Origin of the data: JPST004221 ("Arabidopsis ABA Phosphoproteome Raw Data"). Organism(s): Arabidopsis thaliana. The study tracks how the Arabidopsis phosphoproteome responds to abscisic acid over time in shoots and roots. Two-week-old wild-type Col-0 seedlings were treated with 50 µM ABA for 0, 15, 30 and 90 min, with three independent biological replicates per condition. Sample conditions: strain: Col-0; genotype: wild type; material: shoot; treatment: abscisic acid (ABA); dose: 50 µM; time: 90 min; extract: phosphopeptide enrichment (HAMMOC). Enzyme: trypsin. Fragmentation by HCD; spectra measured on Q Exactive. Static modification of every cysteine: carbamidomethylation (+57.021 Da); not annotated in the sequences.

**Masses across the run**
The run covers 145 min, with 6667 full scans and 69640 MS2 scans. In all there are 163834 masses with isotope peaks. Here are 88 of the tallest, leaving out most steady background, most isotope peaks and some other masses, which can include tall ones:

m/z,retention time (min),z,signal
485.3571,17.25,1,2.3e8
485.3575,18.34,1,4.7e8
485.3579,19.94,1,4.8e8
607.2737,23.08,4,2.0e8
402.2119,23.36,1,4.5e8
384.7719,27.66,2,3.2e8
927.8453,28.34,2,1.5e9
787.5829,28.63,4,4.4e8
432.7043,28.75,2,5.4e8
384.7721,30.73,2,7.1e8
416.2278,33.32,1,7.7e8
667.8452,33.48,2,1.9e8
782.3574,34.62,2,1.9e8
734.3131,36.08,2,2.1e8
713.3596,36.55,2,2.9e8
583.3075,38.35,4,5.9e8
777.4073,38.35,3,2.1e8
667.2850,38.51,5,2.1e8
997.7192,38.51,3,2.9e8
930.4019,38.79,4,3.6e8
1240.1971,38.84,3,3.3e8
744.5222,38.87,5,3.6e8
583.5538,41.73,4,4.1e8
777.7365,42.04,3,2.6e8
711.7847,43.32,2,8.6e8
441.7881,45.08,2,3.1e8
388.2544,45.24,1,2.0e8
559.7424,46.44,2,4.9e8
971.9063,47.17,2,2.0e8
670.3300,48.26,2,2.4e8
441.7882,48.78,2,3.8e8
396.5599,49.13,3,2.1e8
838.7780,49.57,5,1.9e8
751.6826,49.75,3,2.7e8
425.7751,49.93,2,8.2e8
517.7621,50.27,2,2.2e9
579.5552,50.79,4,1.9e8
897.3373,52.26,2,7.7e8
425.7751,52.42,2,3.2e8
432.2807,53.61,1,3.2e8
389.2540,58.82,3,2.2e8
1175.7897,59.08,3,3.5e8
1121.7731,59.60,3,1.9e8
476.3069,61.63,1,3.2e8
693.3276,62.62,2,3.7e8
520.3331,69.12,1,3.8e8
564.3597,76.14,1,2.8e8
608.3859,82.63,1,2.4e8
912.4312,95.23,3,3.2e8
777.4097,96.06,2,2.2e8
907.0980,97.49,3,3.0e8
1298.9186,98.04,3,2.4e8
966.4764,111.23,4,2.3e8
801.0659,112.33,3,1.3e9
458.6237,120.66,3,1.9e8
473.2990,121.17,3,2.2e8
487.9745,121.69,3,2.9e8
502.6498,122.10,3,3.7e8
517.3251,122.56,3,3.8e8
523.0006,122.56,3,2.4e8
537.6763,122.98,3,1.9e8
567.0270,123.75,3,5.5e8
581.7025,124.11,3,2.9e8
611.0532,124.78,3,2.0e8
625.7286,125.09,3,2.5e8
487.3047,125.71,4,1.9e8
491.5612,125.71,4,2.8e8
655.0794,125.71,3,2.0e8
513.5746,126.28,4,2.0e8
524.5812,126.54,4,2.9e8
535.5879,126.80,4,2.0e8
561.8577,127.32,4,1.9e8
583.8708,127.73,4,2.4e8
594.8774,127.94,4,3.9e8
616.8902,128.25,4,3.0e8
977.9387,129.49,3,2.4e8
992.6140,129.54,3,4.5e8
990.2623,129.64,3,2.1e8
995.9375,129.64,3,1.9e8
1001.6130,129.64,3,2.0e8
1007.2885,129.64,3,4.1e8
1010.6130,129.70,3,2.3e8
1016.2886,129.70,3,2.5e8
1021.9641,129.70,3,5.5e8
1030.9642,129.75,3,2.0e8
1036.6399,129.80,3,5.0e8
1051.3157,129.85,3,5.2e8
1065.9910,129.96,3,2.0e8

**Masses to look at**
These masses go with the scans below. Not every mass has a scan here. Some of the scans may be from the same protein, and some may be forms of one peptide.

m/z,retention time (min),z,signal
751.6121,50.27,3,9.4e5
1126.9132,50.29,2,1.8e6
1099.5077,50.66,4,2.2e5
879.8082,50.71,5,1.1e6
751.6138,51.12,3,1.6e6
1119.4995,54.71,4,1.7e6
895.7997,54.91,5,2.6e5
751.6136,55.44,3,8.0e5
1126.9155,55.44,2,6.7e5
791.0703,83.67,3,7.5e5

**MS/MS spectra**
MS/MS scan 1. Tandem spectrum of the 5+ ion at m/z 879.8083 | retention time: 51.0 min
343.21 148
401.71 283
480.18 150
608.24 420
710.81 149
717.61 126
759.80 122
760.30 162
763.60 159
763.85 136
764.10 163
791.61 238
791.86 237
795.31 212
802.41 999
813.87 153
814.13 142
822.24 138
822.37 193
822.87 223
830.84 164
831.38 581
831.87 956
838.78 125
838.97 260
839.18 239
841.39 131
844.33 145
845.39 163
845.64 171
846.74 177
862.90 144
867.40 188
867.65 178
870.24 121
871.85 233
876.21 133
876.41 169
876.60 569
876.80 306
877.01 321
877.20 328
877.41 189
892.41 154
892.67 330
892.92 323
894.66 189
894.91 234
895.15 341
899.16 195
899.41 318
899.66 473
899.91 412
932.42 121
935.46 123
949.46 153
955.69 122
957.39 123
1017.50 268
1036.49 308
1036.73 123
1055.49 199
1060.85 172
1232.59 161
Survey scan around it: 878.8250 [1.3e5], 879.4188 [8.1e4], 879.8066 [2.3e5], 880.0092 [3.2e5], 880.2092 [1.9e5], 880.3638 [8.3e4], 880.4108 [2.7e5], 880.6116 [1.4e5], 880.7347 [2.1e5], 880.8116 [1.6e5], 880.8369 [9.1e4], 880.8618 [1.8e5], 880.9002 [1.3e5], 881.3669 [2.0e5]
ID: HDPDDNHQQQPSPSSSSSLFSLHQHQQLSQSQPQSQSQK - uncertain, 60% / something else - uncertain, 40%
Source protein: Transcription factor TCP14 (TCP14, Q93Z00), if the peptide is right
Interpreted peaks: {"401.71": "y7++", "480.18": "b8++", "608.24": "b10++", "802.41": "y7", "876.41": "prec-NH3^5", "957.39": "b18-H2O++", "1017.50": "y9", "1060.85": "y29+++", "1232.59": "y11"}

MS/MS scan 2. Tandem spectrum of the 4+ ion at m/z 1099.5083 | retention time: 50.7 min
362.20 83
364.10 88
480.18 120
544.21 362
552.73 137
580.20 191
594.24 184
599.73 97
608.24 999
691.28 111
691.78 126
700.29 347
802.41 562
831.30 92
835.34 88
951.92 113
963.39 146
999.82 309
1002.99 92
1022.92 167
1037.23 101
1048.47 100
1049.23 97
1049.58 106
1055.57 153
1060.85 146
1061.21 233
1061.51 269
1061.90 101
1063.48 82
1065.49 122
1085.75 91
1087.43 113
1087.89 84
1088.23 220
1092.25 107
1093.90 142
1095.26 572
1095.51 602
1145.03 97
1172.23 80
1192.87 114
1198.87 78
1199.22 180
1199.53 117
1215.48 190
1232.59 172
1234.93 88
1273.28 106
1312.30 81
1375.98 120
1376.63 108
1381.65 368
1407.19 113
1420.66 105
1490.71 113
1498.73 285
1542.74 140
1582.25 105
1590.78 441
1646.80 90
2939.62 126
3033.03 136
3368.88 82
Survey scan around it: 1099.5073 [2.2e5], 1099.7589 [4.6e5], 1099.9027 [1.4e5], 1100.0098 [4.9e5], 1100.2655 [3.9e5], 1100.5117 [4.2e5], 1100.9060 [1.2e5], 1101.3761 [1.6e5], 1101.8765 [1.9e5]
ID: HDPDDNHQQQPSPSSSSSLFSLHQHQQLSQSQPQSQSQK - probable, 90%
Source protein: Transcription factor TCP14 (TCP14, Q93Z00)
Interpreted peaks: {"362.20": "y3", "480.18": "b8++", "544.21": "b9++", "580.20": "b5", "599.73": "b10-NH3++", "608.24": "b10++", "691.28": "b12-H2O++", "691.78": "b12-NH3++", "700.29": "b12++", "802.41": "y7", "831.30": "b7", "1060.85": "y29+++", "1087.43": "b9", "1095.26": "prec-NH3++++", "1095.51": "prec-NH3++++ isotope", "1215.48": "b10", "1232.59": "y11", "1381.65": "y37+++", "1498.73": "y27++", "1582.25": "y29-NH3++", "1590.78": "y29++"}

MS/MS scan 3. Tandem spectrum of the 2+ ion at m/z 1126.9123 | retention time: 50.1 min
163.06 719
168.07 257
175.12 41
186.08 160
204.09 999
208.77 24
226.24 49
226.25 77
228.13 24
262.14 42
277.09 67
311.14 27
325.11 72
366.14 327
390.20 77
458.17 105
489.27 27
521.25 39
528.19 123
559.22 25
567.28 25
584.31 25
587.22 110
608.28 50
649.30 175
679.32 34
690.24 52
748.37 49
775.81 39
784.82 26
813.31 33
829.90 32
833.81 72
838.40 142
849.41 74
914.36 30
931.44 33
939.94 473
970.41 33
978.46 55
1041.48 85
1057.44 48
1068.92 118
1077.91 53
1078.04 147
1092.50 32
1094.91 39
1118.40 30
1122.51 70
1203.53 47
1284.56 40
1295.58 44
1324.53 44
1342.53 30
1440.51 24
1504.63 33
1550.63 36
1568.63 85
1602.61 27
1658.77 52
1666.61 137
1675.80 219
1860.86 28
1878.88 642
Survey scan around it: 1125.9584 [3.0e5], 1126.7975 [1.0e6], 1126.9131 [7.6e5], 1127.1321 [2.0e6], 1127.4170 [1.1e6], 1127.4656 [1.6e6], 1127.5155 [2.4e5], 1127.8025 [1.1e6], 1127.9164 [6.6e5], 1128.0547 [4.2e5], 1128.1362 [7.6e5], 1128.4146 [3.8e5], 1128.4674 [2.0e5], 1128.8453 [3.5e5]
ID: FYM[Oxidation]EPETS[Phospho]DSGSM[Oxidation]ASGSMAR - probable, 85% / something else - outside chance, 15%
Source protein: Protein argonaute 1 (AGO1, O04379)
Interpreted peaks: {"175.12": "y1", "311.14": "b2", "458.17": "b3", "521.25": "y5", "559.22": "a4", "587.22": "b4", "608.28": "y6", "679.32": "y7", "784.82": "y16-H3PO4++", "813.31": "b6", "833.81": "y16++", "914.36": "b7", "970.41": "y10", "1057.44": "y11", "1094.91": "prec-CH4SO++", "1118.40": "prec-NH3++", "1342.53": "y14-H3PO4", "1440.51": "y14", "1568.63": "y16-H3PO4", "1602.61": "y16-CH4SO", "1666.61": "y16"}

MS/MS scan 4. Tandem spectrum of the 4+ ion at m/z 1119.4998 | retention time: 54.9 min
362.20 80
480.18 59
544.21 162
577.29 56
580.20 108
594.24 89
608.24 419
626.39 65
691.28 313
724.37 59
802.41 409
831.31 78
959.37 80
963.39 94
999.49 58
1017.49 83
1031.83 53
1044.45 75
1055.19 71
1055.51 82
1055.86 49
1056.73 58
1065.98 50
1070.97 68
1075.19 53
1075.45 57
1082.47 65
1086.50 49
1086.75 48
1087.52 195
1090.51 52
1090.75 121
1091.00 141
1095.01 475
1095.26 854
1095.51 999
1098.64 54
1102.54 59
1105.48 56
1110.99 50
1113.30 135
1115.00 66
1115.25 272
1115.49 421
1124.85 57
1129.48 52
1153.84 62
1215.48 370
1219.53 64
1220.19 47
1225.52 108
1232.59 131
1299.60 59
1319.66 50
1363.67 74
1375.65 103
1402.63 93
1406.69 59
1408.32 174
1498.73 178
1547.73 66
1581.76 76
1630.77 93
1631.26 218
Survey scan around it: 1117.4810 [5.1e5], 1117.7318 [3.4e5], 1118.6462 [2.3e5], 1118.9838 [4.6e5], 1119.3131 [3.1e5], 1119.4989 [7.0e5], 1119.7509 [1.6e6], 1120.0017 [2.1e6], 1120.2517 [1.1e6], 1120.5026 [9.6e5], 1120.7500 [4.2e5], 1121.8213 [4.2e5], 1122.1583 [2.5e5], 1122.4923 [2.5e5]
Against scan 2, this peptide measures about 79.97 Da heavier. Recurring here: scan 2's b8++, b9++, b10, b10++, y3, y7, y11 and y27++. Moved by the same mass, divided by the ion's charge: scan 2's y29++ to 1630.77, y29+++ to 1087.52, y37+++ to 1408.32.
ID: HDPDDNHQQQPS[Phospho]PSSSSSLFSLHQHQQLSQSQPQSQSQK - probable, 90%
Source protein: Transcription factor TCP14 (TCP14, Q93Z00)
Interpreted peaks: {"362.20": "y3", "480.18": "b8++", "544.21": "b9++", "577.29": "y5", "580.20": "b5", "608.24": "b10++", "691.28": "b12-H3PO4++", "802.41": "y7", "831.31": "b7", "959.37": "b8", "999.49": "y27+++", "1017.49": "y9", "1087.52": "y29+++", "1095.01": "prec-H3PO4++++", "1095.26": "prec-H3PO4++++ isotope", "1095.51": "prec-H3PO4++++ 2nd isotope", "1102.54": "y19++", "1115.00": "prec-H2O++++", "1115.25": "prec-NH3++++", "1115.49": "prec-NH3++++ isotope", "1215.48": "b10", "1232.59": "y11", "1319.66": "y23++", "1406.69": "y25++", "1408.32": "y37+++", "1498.73": "y27++", "1581.76": "y29-H3PO4++", "1630.77": "y29++"}

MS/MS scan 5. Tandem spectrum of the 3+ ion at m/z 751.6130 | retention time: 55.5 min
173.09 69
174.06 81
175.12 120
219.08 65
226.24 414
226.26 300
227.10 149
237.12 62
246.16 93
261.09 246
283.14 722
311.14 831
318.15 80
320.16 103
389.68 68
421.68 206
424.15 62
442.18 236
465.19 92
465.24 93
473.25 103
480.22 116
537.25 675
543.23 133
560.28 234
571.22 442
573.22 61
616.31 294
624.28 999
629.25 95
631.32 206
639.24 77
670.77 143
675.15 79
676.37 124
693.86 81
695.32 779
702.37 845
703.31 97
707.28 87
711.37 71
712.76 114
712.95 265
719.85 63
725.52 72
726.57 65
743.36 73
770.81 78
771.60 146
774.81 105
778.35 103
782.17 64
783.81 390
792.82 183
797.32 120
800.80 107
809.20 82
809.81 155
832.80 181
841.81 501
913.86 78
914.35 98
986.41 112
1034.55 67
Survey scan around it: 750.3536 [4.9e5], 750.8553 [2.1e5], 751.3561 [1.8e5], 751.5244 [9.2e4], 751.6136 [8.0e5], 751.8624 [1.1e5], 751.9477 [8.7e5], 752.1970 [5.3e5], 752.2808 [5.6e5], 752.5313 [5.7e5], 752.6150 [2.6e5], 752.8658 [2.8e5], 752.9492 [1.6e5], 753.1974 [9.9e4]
ID: FYMEPETSDS[Phospho]GSM[Oxidation]ASGSM[Oxidation]AR - uncertain, 45% / FYMEPETS[Phospho]DSGSM[Oxidation]ASGSM[Oxidation]AR - uncertain, 40% / FYMEPET[Phospho]SDSGSM[Oxidation]ASGSM[Oxidation]AR - outside chance, 10%
These differ only in where the modification sits.
Source protein: Protein argonaute 1 (AGO1, O04379)
Interpreted peaks under the best match: {"175.12": "y1", "219.08": "int(M[Oxidation]A)", "227.10": "int(EP)", "246.16": "y2", "261.09": "int(ME)", "283.14": "a2", "311.14": "b2", "389.68": "y8-CH4SO++", "421.68": "y8++", "424.15": "int(YME)", "442.18": "b3", "465.19": "y9++", "473.25": "y5-CH4SO", "480.22": "y4", "537.25": "y5", "543.23": "a4", "560.28": "y6-CH4SO", "571.22": "b4", "624.28": "y6", "629.25": "y13-H3PO4++", "631.32": "y7-CH4SO", "695.32": "y7", "778.35": "y8-CH4SO", "792.82": "y16-H3PO4++", "797.32": "b6", "809.81": "y16-CH4SO++", "832.80": "y16-H2O++", "841.81": "y16++", "986.41": "y10"}

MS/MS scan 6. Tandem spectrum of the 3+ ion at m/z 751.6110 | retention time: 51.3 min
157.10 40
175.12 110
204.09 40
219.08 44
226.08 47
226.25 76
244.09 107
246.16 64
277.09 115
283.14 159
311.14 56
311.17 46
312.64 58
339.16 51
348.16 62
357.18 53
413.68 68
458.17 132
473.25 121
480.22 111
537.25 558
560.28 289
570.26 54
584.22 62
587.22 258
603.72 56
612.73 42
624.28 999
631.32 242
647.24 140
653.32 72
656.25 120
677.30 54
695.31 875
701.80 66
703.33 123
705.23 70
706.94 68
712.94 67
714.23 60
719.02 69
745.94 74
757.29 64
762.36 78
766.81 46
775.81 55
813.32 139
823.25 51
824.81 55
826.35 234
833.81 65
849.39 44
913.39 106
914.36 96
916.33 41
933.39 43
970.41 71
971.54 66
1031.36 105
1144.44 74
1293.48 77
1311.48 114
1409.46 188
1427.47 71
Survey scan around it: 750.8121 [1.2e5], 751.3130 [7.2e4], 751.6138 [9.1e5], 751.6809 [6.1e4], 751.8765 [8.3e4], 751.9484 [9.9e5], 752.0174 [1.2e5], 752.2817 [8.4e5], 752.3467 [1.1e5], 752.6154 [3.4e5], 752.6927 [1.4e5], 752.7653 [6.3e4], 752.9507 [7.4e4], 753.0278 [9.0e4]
ID: FYM[Oxidation]EPETS[Phospho]DSGSMASGSM[Oxidation]AR - uncertain, 50% / FYM[Oxidation]EPETSDS[Phospho]GSMASGSM[Oxidation]AR - uncertain, 45%
These differ only in where the modification sits.
Source protein: Protein argonaute 1 (AGO1, O04379)
Interpreted peaks under the best match: {"175.12": "y1", "219.08": "int(SM)", "246.16": "y2", "277.09": "int(M[Oxidation]E)", "283.14": "a2", "311.14": "b2", "312.64": "y6++", "348.16": "y7++", "413.68": "y8++", "458.17": "b3", "473.25": "y5-CH4SO", "480.22": "y4", "537.25": "y5", "560.28": "y6-CH4SO", "587.22": "b4", "624.28": "y6", "631.32": "y7-CH4SO", "677.30": "y7-H2O", "695.31": "y7", "745.94": "prec-NH3+++", "762.36": "y8-CH4SO", "813.32": "b6", "824.81": "y16-H2O++", "826.35": "y8", "833.81": "y16++", "849.39": "y9-CH4SO", "913.39": "y9", "914.36": "b7", "970.41": "y10", "1409.46": "b12-H2O", "1427.47": "b12"}

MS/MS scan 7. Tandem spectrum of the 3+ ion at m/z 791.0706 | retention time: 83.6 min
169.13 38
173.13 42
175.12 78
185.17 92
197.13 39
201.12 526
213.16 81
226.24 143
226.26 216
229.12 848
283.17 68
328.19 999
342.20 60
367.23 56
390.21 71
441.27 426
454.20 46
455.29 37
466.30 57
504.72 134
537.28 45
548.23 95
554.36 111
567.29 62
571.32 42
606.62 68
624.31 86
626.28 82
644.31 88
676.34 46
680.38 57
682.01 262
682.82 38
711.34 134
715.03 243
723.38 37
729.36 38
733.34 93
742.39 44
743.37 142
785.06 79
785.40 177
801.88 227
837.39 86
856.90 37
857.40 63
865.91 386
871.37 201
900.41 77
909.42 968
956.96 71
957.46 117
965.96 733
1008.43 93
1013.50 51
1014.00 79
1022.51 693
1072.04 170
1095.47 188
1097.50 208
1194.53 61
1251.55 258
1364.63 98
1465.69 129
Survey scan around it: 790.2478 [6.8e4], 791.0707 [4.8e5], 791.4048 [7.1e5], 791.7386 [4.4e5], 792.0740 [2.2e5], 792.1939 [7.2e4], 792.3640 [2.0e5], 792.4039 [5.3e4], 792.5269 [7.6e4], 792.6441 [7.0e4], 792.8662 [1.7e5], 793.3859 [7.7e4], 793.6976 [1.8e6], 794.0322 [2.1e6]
ID: DLVLLSGAHTIGVSHCSSFTNR - secure, 99%
Source protein: Peroxidase 3 (PER3, O23044)
Interpreted peaks: {"175.12": "y1", "185.17": "int(LV-CO)", "201.12": "a2", "213.16": "int(LV)", "229.12": "b2", "328.19": "b3", "390.21": "y3", "441.27": "b4", "504.72": "y8++", "537.28": "y4", "548.23": "y9++", "554.36": "b5", "624.31": "y5", "626.28": "y11++", "682.01": "y19+++", "682.82": "y12++", "711.34": "y6", "715.03": "y20+++", "733.34": "y13++", "785.06": "prec-H2O+++", "785.40": "prec-NH3+++", "801.88": "y14++", "837.39": "y15++", "856.90": "y16-H2O++", "857.40": "y16-H2O++ isotope", "865.91": "y16++", "871.37": "y7", "900.41": "y17-H2O++", "909.42": "y17++", "956.96": "y18-H2O++", "957.46": "y18-NH3++", "965.96": "y18++", "1008.43": "y8", "1013.50": "y19-H2O++", "1014.00": "y19-NH3++", "1022.51": "y19++", "1072.04": "y20++", "1095.47": "y9", "1194.53": "y10", "1251.55": "y11", "1465.69": "y13"}

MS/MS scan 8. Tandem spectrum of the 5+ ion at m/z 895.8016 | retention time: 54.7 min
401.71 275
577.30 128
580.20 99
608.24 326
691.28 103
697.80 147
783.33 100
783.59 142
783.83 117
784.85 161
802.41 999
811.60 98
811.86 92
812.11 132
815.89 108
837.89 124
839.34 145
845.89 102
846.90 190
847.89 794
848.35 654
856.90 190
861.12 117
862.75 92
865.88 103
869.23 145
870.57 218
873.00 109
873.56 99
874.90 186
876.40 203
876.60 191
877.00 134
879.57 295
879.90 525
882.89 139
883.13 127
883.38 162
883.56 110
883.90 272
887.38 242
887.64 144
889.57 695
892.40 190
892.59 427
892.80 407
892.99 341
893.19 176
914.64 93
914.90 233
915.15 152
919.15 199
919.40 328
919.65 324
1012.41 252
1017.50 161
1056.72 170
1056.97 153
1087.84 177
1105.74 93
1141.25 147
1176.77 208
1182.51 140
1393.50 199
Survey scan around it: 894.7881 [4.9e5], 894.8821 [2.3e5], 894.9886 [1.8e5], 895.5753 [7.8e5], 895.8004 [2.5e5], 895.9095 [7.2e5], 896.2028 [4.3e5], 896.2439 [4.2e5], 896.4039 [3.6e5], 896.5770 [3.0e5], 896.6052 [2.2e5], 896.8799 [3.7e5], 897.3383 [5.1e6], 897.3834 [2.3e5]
ID: HDPDDNHQQQPS[Phospho]PSSSSSLFSLHQHQQLSQSQPQSQSQK - uncertain, 45% / HDPDDNHQQQPSPSSSSSLFSLHQHQQLS[Phospho]QSQPQSQSQK - outside chance, 10% / something else - uncertain, 45%
These differ only in where the modification sits.
Source protein: Transcription factor TCP14 (TCP14, Q93Z00), if the peptide is right
Interpreted peaks under the best match: {"401.71": "y7++", "577.30": "y5", "580.20": "b5", "608.24": "b10++", "691.28": "b12-H3PO4++", "802.41": "y7", "1017.50": "y9", "1182.51": "b31+++"}

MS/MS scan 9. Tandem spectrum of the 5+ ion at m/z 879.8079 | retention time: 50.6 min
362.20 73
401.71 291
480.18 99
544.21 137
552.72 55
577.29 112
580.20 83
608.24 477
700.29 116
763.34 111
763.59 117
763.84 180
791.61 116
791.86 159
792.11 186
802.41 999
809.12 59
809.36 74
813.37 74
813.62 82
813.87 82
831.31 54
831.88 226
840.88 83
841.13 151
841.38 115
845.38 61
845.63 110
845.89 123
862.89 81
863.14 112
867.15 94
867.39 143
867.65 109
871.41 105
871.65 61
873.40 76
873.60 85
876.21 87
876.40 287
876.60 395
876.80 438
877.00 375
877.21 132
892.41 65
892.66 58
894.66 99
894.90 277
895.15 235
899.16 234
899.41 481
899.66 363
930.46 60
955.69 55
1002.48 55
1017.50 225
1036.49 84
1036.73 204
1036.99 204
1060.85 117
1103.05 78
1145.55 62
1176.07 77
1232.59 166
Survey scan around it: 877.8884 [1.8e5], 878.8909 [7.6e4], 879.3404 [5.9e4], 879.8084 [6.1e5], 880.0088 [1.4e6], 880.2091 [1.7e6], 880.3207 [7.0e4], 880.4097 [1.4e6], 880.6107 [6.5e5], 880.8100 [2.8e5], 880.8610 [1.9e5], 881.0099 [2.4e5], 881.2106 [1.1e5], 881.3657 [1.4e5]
Same neutral mass as scan 2, at another charge and at about the same time. The peaks in common include that scan's b8++, b9++, b10++, b12++, y3, y7, y11 and y29+++.
ID: HDPDDNHQQQPSPSSSSSLFSLHQHQQLSQSQPQSQSQK - probable, 90%
Source protein: Transcription factor TCP14 (TCP14, Q93Z00)
Interpreted peaks: {"362.20": "y3", "401.71": "y7++", "480.18": "b8++", "544.21": "b9++", "577.29": "y5", "580.20": "b5", "608.24": "b10++", "700.29": "b12++", "802.41": "y7", "831.31": "b7", "876.21": "prec-H2O^5", "876.40": "prec-NH3^5", "876.60": "prec-NH3^5 isotope", "876.80": "prec-NH3^5 2nd isotope", "877.00": "prec-NH3^5 3rd isotope", "930.46": "y8", "1002.48": "y17++", "1017.50": "y9", "1060.85": "y29+++", "1145.55": "y10", "1176.07": "y20++", "1232.59": "y11"}

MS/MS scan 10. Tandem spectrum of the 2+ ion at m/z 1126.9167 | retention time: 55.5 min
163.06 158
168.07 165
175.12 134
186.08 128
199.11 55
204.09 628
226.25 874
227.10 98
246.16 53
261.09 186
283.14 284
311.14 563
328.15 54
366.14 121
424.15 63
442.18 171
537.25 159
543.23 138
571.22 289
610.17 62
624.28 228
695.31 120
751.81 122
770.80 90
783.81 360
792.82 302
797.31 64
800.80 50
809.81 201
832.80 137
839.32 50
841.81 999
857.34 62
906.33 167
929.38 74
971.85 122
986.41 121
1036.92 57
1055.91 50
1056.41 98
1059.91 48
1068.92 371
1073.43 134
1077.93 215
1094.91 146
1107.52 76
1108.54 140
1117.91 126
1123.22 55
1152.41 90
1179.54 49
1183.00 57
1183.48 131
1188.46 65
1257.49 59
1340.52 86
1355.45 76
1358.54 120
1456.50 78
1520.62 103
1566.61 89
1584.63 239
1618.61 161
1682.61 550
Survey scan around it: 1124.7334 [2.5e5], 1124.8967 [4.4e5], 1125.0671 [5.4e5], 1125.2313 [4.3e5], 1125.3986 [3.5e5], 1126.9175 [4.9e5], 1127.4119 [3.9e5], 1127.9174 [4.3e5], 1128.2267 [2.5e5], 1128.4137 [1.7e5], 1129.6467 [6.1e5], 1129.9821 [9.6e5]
ID: FYMEPETS[Phospho]DSGSM[Oxidation]ASGSM[Oxidation]AR - probable, 95%
Source protein: Protein argonaute 1 (AGO1, O04379)
Interpreted peaks: {"175.12": "y1", "199.11": "int(EP-CO)", "227.10": "int(EP)", "246.16": "y2", "261.09": "int(ME)", "283.14": "a2", "311.14": "b2", "328.15": "int(PET)", "424.15": "int(YME)", "442.18": "b3", "537.25": "y5", "543.23": "a4", "571.22": "b4", "610.17": "int(PETS[Phospho]D)", "624.28": "y6", "695.31": "y7", "792.82": "y16-H3PO4++", "797.31": "b6", "809.81": "y16-CH4SO++", "832.80": "y16-H2O++", "841.81": "y16++", "857.34": "y17-H3PO4++", "906.33": "y17++", "929.38": "y9", "971.85": "y18++", "986.41": "y10", "1056.41": "y11-NH3", "1073.43": "y11", "1077.93": "prec-H3PO4++", "1094.91": "prec-CH4SO++", "1117.91": "prec-H2O++", "1188.46": "y12", "1257.49": "y13-H3PO4", "1355.45": "y13", "1358.54": "y14-H3PO4", "1456.50": "y14", "1584.63": "y16-H3PO4", "1618.61": "b15-H3PO4", "1682.61": "y16"}

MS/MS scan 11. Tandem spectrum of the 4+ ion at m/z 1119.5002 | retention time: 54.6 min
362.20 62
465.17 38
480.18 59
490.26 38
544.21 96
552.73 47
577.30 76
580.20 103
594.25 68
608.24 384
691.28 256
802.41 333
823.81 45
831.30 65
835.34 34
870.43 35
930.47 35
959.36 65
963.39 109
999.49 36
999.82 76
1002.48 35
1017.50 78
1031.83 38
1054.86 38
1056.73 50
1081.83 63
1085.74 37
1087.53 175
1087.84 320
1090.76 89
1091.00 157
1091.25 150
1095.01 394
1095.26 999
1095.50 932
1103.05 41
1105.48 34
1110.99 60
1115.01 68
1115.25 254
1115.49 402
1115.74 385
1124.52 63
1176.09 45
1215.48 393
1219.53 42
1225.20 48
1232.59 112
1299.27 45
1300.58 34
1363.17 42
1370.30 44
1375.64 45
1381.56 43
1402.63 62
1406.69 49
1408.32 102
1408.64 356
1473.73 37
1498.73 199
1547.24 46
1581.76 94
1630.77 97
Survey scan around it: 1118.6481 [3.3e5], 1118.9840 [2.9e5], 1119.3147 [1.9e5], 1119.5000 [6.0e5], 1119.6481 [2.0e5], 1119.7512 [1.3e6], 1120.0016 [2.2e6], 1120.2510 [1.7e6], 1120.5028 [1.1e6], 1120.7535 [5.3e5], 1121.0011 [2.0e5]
The same precursor as scan 4 and at about the same time. Shared peaks include scan 4's y7, y9, y11, y25++, y27++, y27+++, y29++ and y37+++.
ID: HDPDDNHQQQPS[Phospho]PSSSSSLFSLHQHQQLSQSQPQSQSQK - secure, 98%
Source protein: Transcription factor TCP14 (TCP14, Q93Z00)
Interpreted peaks: {"362.20": "y3", "465.17": "b4", "480.18": "b8++", "490.26": "y4", "544.21": "b9++", "577.30": "y5", "580.20": "b5", "608.24": "b10++", "691.28": "b12-H3PO4++", "802.41": "y7", "823.81": "b14-NH3++", "831.30": "b7", "930.47": "y8", "959.36": "b8", "999.49": "y27+++", "999.82": "y27+++ isotope", "1002.48": "y17++", "1017.50": "y9", "1095.01": "prec-H3PO4++++", "1095.26": "prec-H3PO4++++ isotope", "1095.50": "prec-H3PO4++++ 2nd isotope", "1115.01": "prec-H2O++++", "1115.25": "prec-NH3++++", "1115.49": "prec-NH3++++ isotope", "1115.74": "prec-NH3++++ 2nd isotope", "1176.09": "y20++", "1215.48": "b10", "1225.20": "b32+++", "1232.59": "y11", "1299.27": "y34+++", "1363.17": "y24++", "1381.56": "b12-H3PO4", "1406.69": "y25++", "1408.32": "y37+++", "1473.73": "y13", "1498.73": "y27++", "1581.76": "y29-H3PO4++", "1630.77": "y29++"}

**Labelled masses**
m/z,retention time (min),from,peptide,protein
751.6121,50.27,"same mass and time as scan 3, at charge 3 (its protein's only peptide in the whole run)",FYM[Oxidation]EPETS[Phospho]DSGSM[Oxidation]ASGSMAR,AGO1 (rests on one peptide)
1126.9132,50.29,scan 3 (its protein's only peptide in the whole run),FYM[Oxidation]EPETS[Phospho]DSGSM[Oxidation]ASGSMAR,AGO1 (rests on one peptide)
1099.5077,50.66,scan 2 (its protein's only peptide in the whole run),HDPDDNHQQQPSPSSSSSLFSLHQHQQLSQSQPQSQSQK,TCP14 (rests on one peptide)
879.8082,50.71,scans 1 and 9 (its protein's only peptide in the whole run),HDPDDNHQQQPSPSSSSSLFSLHQHQQLSQSQPQSQSQK,TCP14 (rests on one peptide)
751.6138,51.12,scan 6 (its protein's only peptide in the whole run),FYM[Oxidation]EPETS[Phospho]DSGSMASGSM[Oxidation]AR (site uncertain),AGO1 (rests on one peptide)
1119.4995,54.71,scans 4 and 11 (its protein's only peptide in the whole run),HDPDDNHQQQPS[Phospho]PSSSSSLFSLHQHQQLSQSQPQSQSQK,TCP14 (rests on one peptide)
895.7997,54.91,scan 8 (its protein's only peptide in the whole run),HDPDDNHQQQPS[Phospho]PSSSSSLFSLHQHQQLSQSQPQSQSQK (only a guess),"TCP14, if the peptide is right (rests on one peptide)"
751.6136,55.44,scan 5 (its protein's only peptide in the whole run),FYMEPETSDS[Phospho]GSM[Oxidation]ASGSM[Oxidation]AR (site uncertain),AGO1 (rests on one peptide)
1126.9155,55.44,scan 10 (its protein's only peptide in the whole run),FYMEPETS[Phospho]DSGSM[Oxidation]ASGSM[Oxidation]AR,AGO1 (rests on one peptide)
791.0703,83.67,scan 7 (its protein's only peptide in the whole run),DLVLLSGAHTIGVSHCSSFTNR,PER3 (rests on one peptide)